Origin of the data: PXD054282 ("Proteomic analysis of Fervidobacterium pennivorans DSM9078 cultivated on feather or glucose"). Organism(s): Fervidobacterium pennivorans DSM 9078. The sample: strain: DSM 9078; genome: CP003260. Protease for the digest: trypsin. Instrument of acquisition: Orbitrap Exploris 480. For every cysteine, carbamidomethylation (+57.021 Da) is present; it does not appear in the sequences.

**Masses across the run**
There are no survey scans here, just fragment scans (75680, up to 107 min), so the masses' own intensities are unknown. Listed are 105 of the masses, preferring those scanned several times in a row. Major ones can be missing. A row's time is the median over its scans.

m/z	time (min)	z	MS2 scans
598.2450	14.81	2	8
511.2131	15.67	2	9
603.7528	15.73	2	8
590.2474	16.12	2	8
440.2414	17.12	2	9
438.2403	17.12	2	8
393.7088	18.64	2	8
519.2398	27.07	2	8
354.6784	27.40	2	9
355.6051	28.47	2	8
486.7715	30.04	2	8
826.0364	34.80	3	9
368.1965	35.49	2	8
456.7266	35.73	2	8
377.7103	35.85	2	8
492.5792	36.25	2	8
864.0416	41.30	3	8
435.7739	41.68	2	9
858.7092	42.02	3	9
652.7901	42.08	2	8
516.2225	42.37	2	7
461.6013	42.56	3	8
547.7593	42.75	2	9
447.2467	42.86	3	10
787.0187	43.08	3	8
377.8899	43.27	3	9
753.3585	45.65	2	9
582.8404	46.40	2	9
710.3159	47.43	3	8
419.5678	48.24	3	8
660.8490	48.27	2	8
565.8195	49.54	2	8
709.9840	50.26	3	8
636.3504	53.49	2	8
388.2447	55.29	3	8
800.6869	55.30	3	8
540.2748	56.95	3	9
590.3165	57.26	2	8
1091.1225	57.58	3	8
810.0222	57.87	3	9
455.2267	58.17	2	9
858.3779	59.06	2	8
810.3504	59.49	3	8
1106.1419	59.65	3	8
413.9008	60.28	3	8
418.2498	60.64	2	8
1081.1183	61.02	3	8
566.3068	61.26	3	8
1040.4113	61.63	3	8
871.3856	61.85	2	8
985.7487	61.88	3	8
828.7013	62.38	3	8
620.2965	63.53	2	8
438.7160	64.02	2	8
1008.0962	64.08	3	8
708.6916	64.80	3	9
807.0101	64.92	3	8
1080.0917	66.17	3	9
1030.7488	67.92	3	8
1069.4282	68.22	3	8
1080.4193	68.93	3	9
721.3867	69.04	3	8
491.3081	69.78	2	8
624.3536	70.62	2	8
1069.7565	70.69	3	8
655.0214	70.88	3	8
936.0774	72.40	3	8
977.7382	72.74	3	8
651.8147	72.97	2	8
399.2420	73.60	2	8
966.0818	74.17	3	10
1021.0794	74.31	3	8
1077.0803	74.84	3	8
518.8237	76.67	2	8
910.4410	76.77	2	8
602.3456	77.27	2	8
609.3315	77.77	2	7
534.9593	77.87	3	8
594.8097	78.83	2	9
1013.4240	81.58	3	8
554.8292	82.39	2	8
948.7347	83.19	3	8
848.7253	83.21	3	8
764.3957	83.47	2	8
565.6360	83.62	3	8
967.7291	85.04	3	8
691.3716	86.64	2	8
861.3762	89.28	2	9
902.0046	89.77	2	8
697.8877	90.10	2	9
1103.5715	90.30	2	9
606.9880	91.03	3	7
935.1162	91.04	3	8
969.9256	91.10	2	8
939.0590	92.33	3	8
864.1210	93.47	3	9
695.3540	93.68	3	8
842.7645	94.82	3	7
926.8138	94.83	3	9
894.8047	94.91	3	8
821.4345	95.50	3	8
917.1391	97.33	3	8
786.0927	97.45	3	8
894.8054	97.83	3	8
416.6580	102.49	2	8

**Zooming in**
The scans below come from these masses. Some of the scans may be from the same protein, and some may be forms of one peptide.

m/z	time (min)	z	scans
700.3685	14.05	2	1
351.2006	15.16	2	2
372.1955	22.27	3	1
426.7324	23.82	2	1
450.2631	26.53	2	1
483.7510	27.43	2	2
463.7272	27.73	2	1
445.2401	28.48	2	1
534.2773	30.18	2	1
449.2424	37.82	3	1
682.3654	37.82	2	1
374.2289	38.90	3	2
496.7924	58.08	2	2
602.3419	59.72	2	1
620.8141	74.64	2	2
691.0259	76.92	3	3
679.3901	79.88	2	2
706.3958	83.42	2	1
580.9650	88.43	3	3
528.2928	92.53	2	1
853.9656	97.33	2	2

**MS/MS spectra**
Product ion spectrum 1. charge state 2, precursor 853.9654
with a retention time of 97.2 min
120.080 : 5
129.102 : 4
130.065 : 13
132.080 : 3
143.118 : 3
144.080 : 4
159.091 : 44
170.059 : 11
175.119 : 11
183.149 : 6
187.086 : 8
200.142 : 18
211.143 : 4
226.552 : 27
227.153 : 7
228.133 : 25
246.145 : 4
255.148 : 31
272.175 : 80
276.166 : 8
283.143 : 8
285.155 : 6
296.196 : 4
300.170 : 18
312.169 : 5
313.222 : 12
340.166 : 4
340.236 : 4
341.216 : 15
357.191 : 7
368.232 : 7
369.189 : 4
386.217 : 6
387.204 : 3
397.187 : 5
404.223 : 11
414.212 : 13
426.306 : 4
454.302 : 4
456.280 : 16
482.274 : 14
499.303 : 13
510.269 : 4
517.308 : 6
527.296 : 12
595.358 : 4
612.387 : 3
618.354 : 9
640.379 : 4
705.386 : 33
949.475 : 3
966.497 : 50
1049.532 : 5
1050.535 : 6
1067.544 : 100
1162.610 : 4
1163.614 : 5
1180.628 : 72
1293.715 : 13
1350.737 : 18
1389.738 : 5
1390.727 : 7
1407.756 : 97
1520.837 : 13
What it could be: {"WLGGLLTNFSTIQTR": "almost certain, 99%"}
Protein: Small ribosomal subunit protein uS2 (rpsB, H9UEI6)
Marked peaks: y9 1067.544; y13 1407.756; a2 272.175; y10 1180.628; y8 966.497; immonium W 159.091; y6 705.386; internal-LGG 228.133; b2 300.170; y12 1350.737; internal-LGGL 341.216; b4 414.212; a5 499.303; y14 1520.837; y11 1293.715; b5 527.296; y3 404.223; y1 175.119; y5 618.354; y2 276.166; y13-NH3 1390.727; b3 357.191; y3-H2O 386.217; y4 517.308; y9-H2O M+1 1050.535; immonium F 120.080; y10-H2O M+1 1163.614; y13-H2O 1389.738; y9-H2O 1049.532; y10-H2O 1162.610; b6 640.379; a6 612.387; y8-NH3 949.475

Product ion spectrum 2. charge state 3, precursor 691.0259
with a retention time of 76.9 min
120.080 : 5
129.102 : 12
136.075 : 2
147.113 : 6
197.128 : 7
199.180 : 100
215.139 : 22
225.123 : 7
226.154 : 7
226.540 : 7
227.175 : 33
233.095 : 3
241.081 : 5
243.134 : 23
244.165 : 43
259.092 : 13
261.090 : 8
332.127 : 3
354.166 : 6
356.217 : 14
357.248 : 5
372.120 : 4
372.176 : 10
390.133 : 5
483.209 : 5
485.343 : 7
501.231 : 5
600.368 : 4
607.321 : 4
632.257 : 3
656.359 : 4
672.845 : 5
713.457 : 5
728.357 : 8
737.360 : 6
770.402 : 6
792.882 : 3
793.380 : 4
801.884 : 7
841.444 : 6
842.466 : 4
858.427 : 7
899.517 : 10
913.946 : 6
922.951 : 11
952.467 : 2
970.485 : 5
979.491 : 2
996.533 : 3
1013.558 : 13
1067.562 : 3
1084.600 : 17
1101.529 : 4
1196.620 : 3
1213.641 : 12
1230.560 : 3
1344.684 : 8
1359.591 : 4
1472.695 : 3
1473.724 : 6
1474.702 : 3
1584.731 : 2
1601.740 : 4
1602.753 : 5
What it could be: {"LIELEEMEANGELDKLPK": "almost certain, 99%"}
Protein: Small ribosomal subunit protein uS2 (rpsB, H9UEI6)
Marked peaks: a2 199.180; y2 244.165; b2 227.175; internal-IE 243.134; internal-IE-CO 215.139; y10 1084.600; b3 356.217; y9 1013.558; internal-EE 259.092; y1-H2O 129.102; y11 1213.641; y16++ 922.951; internal-ELE 372.176; y8 899.517; y12 1344.684; internal-EM 261.090; y13-H2O++ 728.357; y4 485.343; y14++ 801.884; b7 858.427; internal-IE-H2O 225.123; y2-H2O 226.154; y13++ 737.360; internal-ELE-H2O 354.166; y1 147.113; y16-H2O++ 913.946; y13 1473.724; y3 357.248; y17-H2O++ 970.485; internal-EE-H2O 241.081; y6 713.457; y12++ 672.845; internal-EEM 390.133; y14 1602.753; y5 600.368; internal-EEM-H2O 372.120; y14-NH3++ 793.380; y11++ 607.321; y14-H2O++ 792.882; internal-EM-CO 233.095; y10-NH3 1067.562; y11-NH3 1196.620; internal-MEA 332.127; y9-NH3 996.533; y17++ 979.491

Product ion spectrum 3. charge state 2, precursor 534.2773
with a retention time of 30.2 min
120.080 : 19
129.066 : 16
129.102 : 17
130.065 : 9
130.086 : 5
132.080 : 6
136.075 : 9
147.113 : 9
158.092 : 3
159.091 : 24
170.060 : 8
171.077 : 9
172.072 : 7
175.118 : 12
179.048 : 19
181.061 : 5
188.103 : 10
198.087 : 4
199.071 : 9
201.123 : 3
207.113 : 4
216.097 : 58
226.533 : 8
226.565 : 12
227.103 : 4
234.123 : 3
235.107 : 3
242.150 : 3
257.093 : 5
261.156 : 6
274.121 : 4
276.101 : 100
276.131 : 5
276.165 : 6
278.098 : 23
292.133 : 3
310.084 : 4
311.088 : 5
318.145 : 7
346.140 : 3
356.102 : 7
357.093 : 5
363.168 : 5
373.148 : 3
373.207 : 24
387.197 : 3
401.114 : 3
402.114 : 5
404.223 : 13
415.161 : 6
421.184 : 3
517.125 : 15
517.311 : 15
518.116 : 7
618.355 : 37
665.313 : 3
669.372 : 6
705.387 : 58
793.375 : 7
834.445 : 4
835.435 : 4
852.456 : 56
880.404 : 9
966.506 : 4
Relative to scan 1, the neutral mass is about 639.38 Da lighter. Recurring here: that scan's y1, y2, y3, y4, y5, y6 and y8.
What it could be: {"TNFSTIQTR": "almost certain, 99%"}
Protein: Small ribosomal subunit protein uS2 (rpsB, H9UEI6)
Marked peaks: b2 216.097; y6 705.387; y7 852.456; y5 618.355; immonium F 120.080; y4 517.311; y3 404.223; y1 175.118; a2 188.103; b2-NH3 199.071; y2 276.165; b3 363.168; internal-FS-CO 207.113; y8 966.506; y7-H2O 834.445; y7-NH3 835.435; b2-H2O 198.087; b3-NH3 346.140; internal-IQ 242.150; internal-FS 235.107; y3-NH3 387.197; y1-NH3 158.092

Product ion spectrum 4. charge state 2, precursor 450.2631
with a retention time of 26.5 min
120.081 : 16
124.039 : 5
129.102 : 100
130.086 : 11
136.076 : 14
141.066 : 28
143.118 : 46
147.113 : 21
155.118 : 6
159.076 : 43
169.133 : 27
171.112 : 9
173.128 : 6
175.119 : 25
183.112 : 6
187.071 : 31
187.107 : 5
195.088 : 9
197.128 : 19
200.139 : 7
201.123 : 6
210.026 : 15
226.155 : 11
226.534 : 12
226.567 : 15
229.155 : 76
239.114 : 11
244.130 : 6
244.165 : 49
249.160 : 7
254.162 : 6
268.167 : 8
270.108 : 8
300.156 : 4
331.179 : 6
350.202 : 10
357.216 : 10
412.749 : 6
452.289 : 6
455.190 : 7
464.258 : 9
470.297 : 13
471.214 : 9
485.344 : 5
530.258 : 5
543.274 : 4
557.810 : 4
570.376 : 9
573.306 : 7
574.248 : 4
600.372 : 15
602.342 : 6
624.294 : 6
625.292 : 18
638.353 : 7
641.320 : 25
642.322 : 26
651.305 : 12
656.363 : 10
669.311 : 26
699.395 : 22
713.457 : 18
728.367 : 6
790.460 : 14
Compared with scan 2, this peptide measures about 1171.54 Da lighter. Recurring here: scan 2's y1, y2, y4, y5 and y6.
What it could be: {"GELDKLPK": "almost certain, 99%"}
Protein: Small ribosomal subunit protein uS2 (rpsB, H9UEI6)
Marked peaks: y1-H2O 129.102; y2 244.165; a2 159.076; b2 187.071; y1 147.113; y6 713.457; y5 600.372; internal-LDKL 470.297; y2-H2O 226.155; y1-NH3 130.086; internal-LDK 357.216; b6 656.363; b6-H2O 638.353; y7-H2O++ 412.749; y4 485.344; b3 300.156; b5 543.274

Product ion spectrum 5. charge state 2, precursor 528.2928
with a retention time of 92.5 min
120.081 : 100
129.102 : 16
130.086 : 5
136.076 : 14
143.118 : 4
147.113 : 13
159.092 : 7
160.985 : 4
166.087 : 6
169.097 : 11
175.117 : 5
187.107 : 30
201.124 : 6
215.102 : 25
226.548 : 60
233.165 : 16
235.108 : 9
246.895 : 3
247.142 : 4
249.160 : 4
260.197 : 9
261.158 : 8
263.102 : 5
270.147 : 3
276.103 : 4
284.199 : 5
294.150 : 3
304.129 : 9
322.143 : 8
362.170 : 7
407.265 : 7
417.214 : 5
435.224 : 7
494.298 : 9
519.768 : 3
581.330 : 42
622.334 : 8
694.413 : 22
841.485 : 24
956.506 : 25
What it could be: {"VDFISSFLK": "almost certain, 99%"}
Protein: Periplasmic protein (DUF2233) (Ferpe_0083, H9U9Q2)
Marked peaks: immonium F 120.081; y5 581.330; a2 187.107; b2 215.102; y8 956.506; y7 841.485; y6 694.413; internal-FI-CO 233.165; y1-H2O 129.102; y1 147.113; y4 494.298; internal-SF 235.108; y2 260.197; internal-FI 261.158; b3 362.170; y3 407.265; internal-FISS 435.224; internal-IS 201.124; internal-DF 263.102; y1-NH3 130.086

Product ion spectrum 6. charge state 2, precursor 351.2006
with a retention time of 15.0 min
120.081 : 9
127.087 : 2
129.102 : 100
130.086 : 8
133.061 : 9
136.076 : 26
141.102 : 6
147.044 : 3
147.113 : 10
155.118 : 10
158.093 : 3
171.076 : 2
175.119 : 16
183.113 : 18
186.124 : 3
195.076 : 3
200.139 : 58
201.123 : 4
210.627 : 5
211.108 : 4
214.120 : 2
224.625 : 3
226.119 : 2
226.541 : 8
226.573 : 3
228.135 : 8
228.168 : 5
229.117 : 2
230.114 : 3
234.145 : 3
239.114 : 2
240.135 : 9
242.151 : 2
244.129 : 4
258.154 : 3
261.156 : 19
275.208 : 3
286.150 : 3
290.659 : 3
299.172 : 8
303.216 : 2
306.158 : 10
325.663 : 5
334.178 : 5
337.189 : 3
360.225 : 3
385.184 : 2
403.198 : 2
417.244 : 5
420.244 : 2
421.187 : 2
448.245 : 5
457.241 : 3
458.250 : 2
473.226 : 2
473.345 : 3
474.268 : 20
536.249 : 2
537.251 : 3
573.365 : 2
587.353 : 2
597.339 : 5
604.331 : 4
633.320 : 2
What it could be: {"NLGGVKN": "almost certain, 99%"}
Protein: Small ribosomal subunit protein uS2 (rpsB, H9UEI6)
Marked peaks: a2 200.139; y5 474.268; y2 261.156; y1 133.061; b2 228.135; y4 417.244; y2-NH3 244.129; b2-NH3 211.108; y5-NH3 457.241; y3 360.225; y6 587.353; internal-GGV 214.120

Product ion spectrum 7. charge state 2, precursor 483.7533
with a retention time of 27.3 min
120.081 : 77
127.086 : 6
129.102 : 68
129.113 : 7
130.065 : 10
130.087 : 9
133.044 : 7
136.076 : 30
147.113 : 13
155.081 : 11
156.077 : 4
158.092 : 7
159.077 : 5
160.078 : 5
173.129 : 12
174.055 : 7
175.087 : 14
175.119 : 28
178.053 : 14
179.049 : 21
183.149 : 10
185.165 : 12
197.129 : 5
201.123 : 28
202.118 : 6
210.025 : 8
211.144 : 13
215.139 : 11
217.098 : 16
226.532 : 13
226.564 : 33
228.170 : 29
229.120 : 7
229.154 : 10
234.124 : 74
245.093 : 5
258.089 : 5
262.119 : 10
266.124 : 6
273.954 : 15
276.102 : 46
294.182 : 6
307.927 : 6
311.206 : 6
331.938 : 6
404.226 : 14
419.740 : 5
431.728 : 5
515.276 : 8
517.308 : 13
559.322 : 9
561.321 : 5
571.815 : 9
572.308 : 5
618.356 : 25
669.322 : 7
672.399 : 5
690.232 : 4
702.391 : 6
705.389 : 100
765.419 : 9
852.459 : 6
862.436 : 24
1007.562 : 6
Compared with scan 3, the neutral mass is about 101.05 Da lighter. Shared peaks include scan 3's y1, y3, y4, y5, y6 and y7. Moved by the same mass: scan 3's b3 to 262.119 (b2 here).
What it could be: {"NFSTIQTR": "almost certain, 99%"}
Protein: Small ribosomal subunit protein uS2 (rpsB, H9UEI6)
Marked peaks: y6 705.389; immonium F 120.081; a2 234.124; y1 175.119; y5 618.356; y3 404.226; y4 517.308; b2 262.119; y1-NH3 158.092; immonium R 129.113; y7 852.459; b2-NH3 245.093

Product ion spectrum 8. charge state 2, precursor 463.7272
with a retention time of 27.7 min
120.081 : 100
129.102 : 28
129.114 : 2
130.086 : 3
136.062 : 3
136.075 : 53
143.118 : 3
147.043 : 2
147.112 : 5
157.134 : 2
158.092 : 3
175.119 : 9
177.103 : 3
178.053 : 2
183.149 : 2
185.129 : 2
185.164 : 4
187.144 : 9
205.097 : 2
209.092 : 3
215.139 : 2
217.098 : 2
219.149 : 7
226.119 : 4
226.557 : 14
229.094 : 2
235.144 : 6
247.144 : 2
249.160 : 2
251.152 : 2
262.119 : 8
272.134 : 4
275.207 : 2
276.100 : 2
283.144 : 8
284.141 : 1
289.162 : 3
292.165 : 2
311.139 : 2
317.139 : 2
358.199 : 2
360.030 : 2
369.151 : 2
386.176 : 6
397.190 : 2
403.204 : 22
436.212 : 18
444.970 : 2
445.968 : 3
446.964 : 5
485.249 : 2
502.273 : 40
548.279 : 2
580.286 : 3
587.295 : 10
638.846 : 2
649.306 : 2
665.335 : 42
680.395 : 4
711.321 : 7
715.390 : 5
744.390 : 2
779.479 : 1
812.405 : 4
What it could be: {"GGFYVNNR": "almost certain, 99%"}
Protein: Small ribosomal subunit protein uS2 (rpsB, H9UEI6)
Marked peaks: immonium F 120.081; immonium Y 136.075; y5 665.335; y4 502.273; y3 403.204; y1 175.119; internal-FY-CO 283.144; b3 262.119; y3-NH3 386.176; y6 812.405; y2-NH3 272.134; internal-GF-CO 177.103; y1-NH3 158.092; y2 289.162; y4-NH3 485.249; internal-GF 205.097; internal-FY 311.139; immonium R 129.114; internal-NN 229.094

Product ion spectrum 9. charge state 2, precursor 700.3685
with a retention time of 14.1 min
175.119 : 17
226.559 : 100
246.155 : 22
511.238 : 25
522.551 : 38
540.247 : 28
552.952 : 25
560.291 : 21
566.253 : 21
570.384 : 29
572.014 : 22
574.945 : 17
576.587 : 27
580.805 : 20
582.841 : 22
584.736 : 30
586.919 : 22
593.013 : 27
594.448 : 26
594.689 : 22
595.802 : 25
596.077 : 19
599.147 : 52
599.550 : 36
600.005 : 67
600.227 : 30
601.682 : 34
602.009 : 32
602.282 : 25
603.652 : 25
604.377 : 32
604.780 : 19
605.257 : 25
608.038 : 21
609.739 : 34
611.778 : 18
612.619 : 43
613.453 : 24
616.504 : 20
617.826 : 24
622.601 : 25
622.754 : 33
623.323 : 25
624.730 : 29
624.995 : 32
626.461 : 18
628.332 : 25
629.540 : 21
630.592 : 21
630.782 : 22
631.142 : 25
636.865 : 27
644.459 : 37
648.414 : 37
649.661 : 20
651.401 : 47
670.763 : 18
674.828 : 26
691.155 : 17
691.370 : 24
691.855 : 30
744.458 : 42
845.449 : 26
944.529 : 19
What it could be: {"QAQQVVKNEAER": "highly likely, 90%"}
Protein: Small ribosomal subunit protein uS2 (rpsB, H9UEI6)
Marked peaks: precursor-NH3++ 691.855; y7 845.449; precursor-H2O++ 691.370; y8 944.529; y1 175.119

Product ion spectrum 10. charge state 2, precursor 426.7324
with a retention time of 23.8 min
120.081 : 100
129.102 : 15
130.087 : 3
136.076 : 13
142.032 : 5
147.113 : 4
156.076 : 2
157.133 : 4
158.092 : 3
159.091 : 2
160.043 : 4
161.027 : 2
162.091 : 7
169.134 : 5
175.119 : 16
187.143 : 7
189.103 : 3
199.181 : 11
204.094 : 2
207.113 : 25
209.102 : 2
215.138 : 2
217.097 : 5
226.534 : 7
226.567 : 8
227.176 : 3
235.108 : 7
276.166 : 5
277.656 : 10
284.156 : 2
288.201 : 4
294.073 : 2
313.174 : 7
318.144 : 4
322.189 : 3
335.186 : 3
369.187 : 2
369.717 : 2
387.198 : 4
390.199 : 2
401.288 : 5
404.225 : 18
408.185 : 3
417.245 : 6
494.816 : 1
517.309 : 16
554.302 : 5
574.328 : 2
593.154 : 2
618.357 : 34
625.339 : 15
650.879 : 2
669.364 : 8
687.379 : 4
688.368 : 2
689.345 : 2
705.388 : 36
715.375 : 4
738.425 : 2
Relative to scan 7, the neutral mass is about 114.04 Da lighter. The peaks in common include scan 7's y1, y3, y4, y5 and y6.
What it could be: {"FSTIQTR": "almost certain, 99%"}
Protein: Small ribosomal subunit protein uS2 (rpsB, H9UEI6)
Marked peaks: immonium F 120.081; y6 705.388; y5 618.357; a2 207.113; y3 404.225; y4 517.309; y1 175.119; internal-TI-CO 187.143; b2 235.108; b2-H2O 217.097; y2 276.166; y3-NH3 387.198; y6-H2O 687.379; b3-H2O 318.144; y1-NH3 158.092; internal-TI 215.138; y6-NH3 688.368

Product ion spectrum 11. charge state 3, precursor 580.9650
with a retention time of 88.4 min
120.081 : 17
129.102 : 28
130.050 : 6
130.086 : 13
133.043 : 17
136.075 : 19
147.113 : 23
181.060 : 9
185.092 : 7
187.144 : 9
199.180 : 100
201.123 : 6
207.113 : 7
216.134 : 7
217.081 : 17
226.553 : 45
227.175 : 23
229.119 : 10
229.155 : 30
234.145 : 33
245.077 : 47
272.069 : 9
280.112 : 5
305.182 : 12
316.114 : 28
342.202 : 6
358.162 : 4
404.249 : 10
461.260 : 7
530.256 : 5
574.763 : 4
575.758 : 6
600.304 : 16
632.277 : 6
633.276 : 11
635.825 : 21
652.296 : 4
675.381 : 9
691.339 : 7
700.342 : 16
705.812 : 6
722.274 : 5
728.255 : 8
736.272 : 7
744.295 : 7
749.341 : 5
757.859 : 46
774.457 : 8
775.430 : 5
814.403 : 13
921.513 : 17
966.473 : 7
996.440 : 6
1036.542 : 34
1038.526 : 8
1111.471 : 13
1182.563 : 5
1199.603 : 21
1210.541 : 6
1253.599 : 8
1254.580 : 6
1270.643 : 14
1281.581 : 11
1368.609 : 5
What it could be: {"LLDEAYDFVRDVASK": "almost certain, 99%"}
Protein: Small ribosomal subunit protein uS2 (rpsB, H9UEI6)
Marked peaks: a2 199.180; internal-DE 245.077; y13++ 757.859; y9 1036.542; y2 234.145; internal-DEA 316.114; y1-H2O 129.102; b2 227.175; y1 147.113; y10 1199.603; y11++ 635.825; immonium Y 136.075; immonium F 120.081; internal-DE-CO 217.081; y8 921.513; y12++ 700.342; y10++ 600.304; y11 1270.643; y14++ 814.403; y1-NH3 130.086; y3 305.182; internal-LD 229.119; y4 404.249; y6 675.381; y8++ 461.260; y2-H2O 216.134; y12-H2O++ 691.339; internal-LD-CO 201.123; b3 342.202; y13-NH3++ 749.341; internal-LDE 358.162

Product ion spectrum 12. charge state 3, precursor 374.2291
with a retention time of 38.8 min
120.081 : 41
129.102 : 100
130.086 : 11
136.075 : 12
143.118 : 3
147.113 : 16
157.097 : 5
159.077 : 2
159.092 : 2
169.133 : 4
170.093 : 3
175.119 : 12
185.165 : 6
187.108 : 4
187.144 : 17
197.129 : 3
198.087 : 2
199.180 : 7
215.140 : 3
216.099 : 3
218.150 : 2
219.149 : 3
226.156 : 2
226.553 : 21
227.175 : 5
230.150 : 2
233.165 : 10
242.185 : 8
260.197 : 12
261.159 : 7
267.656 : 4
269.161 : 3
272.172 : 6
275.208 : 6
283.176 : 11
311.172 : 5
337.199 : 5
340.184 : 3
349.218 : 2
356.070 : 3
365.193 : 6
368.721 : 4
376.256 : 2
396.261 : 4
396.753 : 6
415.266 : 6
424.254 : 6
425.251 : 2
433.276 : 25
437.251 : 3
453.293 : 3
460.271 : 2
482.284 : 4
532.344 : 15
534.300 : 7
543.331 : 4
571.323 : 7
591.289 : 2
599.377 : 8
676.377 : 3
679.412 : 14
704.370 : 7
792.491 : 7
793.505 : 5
What it could be: {"GGTILFVGTKK": "almost certain, 99%"}
Protein: Small ribosomal subunit protein uS2 (rpsB, H9UEI6)
Marked peaks: y1-H2O 129.102; immonium F 120.081; y4 433.276; y1 147.113; y5 532.344; y6 679.412; y1-NH3 130.086; b6-H2O 571.323; y7 792.491; y2 275.208; b5-H2O 424.254; y4-H2O 415.266; y7++ 396.753; b4-H2O 311.172; b3 216.099; y8++ 453.293; y3 376.256; b3-H2O 198.087

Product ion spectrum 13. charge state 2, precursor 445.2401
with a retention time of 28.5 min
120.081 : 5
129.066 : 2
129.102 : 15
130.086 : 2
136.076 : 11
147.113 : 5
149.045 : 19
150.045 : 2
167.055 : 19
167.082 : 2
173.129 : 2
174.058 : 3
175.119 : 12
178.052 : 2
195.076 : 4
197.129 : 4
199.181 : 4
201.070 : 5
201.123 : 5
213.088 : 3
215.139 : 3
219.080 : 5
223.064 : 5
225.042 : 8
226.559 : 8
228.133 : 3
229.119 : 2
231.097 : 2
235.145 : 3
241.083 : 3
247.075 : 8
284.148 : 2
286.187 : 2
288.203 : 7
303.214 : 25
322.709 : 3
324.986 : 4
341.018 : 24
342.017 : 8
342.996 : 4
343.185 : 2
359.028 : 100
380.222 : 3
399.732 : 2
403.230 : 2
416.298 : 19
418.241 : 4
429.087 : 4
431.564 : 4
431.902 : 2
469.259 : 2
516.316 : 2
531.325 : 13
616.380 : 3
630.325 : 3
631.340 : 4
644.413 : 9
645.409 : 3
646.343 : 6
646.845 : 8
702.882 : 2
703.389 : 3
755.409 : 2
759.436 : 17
What it could be: no peptide assigned

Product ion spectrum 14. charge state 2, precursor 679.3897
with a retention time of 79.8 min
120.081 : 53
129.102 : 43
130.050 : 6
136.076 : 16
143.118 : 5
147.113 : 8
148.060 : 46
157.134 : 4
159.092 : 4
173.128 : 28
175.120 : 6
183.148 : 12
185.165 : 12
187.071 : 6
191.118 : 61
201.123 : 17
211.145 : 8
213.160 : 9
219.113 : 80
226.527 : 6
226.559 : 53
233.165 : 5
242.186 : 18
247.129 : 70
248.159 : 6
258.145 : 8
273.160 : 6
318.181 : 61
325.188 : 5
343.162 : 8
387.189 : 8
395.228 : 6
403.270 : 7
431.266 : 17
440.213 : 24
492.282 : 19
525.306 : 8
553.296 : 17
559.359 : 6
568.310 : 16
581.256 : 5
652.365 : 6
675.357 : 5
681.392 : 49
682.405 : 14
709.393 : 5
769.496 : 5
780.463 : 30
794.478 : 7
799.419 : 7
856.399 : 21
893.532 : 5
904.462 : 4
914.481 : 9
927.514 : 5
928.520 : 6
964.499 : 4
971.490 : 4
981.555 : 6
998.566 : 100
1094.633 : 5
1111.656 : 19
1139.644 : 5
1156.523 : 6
What it could be: unidentified

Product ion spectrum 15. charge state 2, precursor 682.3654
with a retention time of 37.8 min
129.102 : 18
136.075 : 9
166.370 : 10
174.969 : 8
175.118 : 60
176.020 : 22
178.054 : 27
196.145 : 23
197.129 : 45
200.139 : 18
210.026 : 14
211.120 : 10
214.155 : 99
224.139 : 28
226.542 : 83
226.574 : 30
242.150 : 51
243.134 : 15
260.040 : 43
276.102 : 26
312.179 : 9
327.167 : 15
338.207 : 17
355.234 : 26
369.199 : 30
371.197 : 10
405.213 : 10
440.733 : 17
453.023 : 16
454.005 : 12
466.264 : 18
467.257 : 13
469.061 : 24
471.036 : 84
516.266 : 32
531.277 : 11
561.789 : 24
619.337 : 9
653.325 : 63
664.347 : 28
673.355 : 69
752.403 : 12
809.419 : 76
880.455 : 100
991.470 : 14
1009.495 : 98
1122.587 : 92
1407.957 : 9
What it could be: {"QLLEAGVHFGHR": "almost certain, 99%"}
Protein: Small ribosomal subunit protein uS2 (rpsB, H9UEI6)
Marked peaks: y8 880.455; a2 214.155; y9 1009.495; y10 1122.587; y7 809.419; precursor-H2O++ 673.355; y5 653.325; y1 175.118; b2 242.150; y4 516.266; y3 369.199; b2-H2O 224.139; b3 355.234; y10++ 561.789; b4-H2O 466.264; y8++ 440.733; b3-NH3 338.207; internal-LE 243.134; y9-H2O 991.470; b4-NH3 467.257; y6 752.403; y7++ 405.213; y2 312.179

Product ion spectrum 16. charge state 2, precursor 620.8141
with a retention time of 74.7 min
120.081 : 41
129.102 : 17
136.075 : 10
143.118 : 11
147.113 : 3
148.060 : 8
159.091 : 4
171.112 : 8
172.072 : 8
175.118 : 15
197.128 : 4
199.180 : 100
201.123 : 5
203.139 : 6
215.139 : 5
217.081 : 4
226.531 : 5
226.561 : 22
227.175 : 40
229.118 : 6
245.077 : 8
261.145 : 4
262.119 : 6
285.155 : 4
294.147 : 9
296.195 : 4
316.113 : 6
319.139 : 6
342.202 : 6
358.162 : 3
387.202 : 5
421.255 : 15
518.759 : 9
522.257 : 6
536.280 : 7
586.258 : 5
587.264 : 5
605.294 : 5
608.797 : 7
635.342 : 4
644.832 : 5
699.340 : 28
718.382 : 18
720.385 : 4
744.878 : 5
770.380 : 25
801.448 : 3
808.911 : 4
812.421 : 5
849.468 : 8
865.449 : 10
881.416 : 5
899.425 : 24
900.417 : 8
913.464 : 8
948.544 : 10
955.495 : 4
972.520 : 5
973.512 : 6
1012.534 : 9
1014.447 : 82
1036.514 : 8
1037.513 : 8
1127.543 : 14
Relative to scan 11, this peptide measures about 500.26 Da lighter. Shared peaks include that scan's b2 and b3. Shifted by that mass: that scan's y6 to 175.118 (y1 here), y8 to 421.255 (y3 here), y9 to 536.280 (y4 here), y10 to 699.340 (y5 here), y11 to 770.380 (y6 here).
What it could be: {"LLDEAYDFVR": "almost certain, 99%"}
Protein: Small ribosomal subunit protein uS2 (rpsB, H9UEI6)
Marked peaks: a2 199.180; y8 1014.447; immonium F 120.081; b2 227.175; y5 699.340; y6 770.380; y7 899.425; y1 175.118; y3 421.255; y9 1127.543; immonium Y 136.075; internal-DE 245.077; y4 536.280; internal-LD 229.118; b3 342.202; internal-DEA 316.113; internal-LD-CO 201.123; y7-H2O 881.416; internal-DE-CO 217.081; internal-LDE 358.162

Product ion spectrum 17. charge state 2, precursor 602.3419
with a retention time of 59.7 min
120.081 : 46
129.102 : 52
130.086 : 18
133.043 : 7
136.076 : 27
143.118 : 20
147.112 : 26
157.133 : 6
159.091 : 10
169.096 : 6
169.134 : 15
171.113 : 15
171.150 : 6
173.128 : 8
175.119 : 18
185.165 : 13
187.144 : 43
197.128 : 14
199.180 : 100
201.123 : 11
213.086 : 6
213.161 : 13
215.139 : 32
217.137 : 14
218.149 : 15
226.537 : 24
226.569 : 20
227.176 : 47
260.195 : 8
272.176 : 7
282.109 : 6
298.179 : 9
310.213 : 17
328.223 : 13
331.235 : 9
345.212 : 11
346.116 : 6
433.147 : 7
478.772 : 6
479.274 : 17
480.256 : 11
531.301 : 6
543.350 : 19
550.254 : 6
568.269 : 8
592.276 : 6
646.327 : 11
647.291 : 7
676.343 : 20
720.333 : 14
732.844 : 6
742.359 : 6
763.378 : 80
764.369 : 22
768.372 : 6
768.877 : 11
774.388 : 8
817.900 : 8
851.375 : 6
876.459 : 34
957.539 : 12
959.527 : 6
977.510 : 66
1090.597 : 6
What it could be: {"LLTLSCNALAK": "almost certain, 99%"}
Protein: Aspartate ammonia-lyase (Ferpe_0281, H9UA79)
Marked peaks: a2 199.180; y7 763.378; y9 977.510; y1-H2O 129.102; b2 227.176; internal-LT-CO 187.144; y8 876.459; internal-LT 215.139; y1 147.112; y6 676.343; y1-NH3 130.086; b3-H2O 310.213; y2 218.149; internal-LT-H2O 197.128; b3 328.223; y9-H2O++ 480.256; y2-NH3 201.123; y3 331.235; internal-SCNA 433.147; immonium C(cam) 133.043; internal-CNA 346.116; y10 1090.597

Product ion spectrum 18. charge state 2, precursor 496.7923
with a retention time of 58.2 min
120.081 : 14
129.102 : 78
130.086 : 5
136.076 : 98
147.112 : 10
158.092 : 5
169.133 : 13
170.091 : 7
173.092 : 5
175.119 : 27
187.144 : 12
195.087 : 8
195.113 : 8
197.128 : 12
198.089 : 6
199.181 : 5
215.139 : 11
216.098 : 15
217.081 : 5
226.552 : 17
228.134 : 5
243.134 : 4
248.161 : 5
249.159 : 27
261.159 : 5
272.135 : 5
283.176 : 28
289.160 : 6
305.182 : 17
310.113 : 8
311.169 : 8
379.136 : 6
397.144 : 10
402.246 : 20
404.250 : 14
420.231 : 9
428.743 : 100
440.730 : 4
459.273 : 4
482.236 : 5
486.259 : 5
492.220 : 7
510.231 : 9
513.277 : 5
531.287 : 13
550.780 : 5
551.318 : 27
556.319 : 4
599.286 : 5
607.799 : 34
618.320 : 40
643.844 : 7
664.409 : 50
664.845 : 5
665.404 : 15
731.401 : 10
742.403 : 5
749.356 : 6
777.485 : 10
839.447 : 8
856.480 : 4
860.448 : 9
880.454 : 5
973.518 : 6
Relative to scan 12, this peptide measures about 128.10 Da lighter. Recurring here: scan 12's b3 and y1. Shifted by that mass: that scan's y3 to 248.161 (y2 here), y4 to 305.182 (y3 here), y5 to 404.250 (y4 here), y6 to 551.318 (y5 here), y7 to 664.409 (y6 here).
What it could be: {"GGTILFVGTK": "almost certain, 99%"}
Protein: Small ribosomal subunit protein uS2 (rpsB, H9UEI6)
Marked peaks: y1-H2O 129.102; y6 664.409; y5 551.318; y3 305.182; b3 216.098; y4 404.250; immonium F 120.081; y7 777.485; y1 147.112; b4-H2O 311.169; b3-H2O 198.089; y2 248.161; y1-NH3 130.086; y9-H2O++ 459.273

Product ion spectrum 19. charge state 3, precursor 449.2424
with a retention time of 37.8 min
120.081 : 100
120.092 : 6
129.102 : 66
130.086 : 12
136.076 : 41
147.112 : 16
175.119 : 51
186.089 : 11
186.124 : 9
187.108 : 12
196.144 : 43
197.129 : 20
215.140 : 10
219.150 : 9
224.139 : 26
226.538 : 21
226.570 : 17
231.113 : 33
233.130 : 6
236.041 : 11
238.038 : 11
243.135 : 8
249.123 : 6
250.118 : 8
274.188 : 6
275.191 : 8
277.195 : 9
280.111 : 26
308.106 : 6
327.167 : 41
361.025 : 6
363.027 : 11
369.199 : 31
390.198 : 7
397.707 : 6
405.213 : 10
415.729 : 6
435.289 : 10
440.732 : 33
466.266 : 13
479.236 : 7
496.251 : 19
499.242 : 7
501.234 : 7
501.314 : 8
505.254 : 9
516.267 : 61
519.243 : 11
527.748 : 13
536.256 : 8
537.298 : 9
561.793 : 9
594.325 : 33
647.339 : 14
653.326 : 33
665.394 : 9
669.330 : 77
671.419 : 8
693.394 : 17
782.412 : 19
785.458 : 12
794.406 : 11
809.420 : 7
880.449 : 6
What it could be: no confident match

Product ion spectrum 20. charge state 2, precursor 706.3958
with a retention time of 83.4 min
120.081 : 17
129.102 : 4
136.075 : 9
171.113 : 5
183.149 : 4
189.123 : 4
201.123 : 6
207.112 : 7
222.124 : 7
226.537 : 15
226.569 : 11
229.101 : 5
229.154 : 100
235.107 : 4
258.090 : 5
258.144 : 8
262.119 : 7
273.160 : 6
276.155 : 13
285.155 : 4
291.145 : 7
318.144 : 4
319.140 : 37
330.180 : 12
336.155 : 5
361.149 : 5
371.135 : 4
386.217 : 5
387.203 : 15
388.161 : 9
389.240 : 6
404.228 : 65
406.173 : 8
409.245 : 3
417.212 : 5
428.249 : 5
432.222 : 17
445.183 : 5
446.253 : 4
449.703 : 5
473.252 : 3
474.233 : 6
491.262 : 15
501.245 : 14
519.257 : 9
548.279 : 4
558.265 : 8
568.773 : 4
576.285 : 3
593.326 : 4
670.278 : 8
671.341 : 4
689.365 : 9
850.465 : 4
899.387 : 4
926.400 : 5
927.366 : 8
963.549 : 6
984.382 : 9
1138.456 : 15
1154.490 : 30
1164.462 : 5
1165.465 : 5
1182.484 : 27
What it could be: {"AYTIINDVLYVK": "highly likely, 90%"}
Protein: Periplasmic protein (DUF2233) (Ferpe_0083, H9U9Q2)
Marked peaks: y2-NH3 229.154; immonium Y 136.075; a2 207.112; y8 963.549; b3 336.155; b3-H2O 318.144; y1-H2O 129.102; y7 850.465; b2 235.107; y3 409.245

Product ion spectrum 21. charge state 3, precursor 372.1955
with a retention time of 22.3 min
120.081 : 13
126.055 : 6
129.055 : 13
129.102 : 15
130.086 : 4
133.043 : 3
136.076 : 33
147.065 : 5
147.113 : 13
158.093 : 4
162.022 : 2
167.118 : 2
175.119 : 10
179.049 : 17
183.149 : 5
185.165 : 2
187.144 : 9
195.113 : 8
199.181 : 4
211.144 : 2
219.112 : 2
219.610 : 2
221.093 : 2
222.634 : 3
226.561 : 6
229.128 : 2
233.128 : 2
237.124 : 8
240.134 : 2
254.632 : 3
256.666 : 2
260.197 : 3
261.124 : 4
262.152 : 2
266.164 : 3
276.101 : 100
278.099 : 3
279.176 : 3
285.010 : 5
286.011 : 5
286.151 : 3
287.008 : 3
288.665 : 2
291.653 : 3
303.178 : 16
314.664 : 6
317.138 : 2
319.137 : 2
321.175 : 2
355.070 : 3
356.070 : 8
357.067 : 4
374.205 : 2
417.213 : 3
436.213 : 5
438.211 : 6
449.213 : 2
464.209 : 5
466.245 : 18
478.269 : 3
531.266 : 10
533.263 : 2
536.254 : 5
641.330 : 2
What it could be: {"M[Oxidation]KPYIYGAR": "highly likely, 95%"}
Protein: Small ribosomal subunit protein uS2 (rpsB, H9UEI6)
Marked peaks: immonium Y 136.076; y4 466.245; y3 303.178; y1 175.119; b4 536.254; y1-NH3 158.093; y3-NH3 286.151; y2-NH3 229.128; y4-NH3 449.213; internal-PYI 374.205

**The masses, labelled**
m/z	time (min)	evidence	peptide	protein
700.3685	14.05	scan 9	QAQQVVKNEAER	rpsB
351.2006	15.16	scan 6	NLGGVKN	rpsB
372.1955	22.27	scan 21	M[Oxidation]KPYIYGAR	rpsB
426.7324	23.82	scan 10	FSTIQTR	rpsB
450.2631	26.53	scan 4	GELDKLPK	rpsB
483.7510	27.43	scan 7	NFSTIQTR	rpsB
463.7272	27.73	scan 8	GGFYVNNR	rpsB
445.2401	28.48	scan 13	not assigned	-
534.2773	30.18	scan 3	TNFSTIQTR	rpsB
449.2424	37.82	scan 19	not assigned	-
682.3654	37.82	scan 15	QLLEAGVHFGHR	rpsB
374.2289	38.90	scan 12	GGTILFVGTKK	rpsB
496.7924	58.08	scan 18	GGTILFVGTK	rpsB
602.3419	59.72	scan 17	LLTLSCNALAK	Aspartate ammonia-lyase (H9UA79)
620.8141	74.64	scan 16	LLDEAYDFVR	rpsB
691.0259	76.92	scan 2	LIELEEMEANGELDKLPK	rpsB
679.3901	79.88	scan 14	not assigned	-
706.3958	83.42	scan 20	AYTIINDVLYVK	Periplasmic protein (DUF2233) (H9U9Q2)
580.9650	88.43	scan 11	LLDEAYDFVRDVASK	rpsB
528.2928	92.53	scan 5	VDFISSFLK	Periplasmic protein (DUF2233) (H9U9Q2)
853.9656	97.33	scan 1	WLGGLLTNFSTIQTR	rpsB

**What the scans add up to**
- Scans 1, 2, 3, 4, 6, 7, 8, 9, 10, 11, 12, 15, 16, 18 and 21: 15 peptides of Small ribosomal subunit protein uS2 (rpsB, H9UEI6). These scans cover residues 8-19, 27-35, 49-86, 88-110, 114-131 and 147-153 of its 258 residues.
- Scans 5 and 20: 2 peptides of Periplasmic protein (DUF2233) (Ferpe_0083, H9U9Q2). These scans cover residues 87-107 of its 525 residues.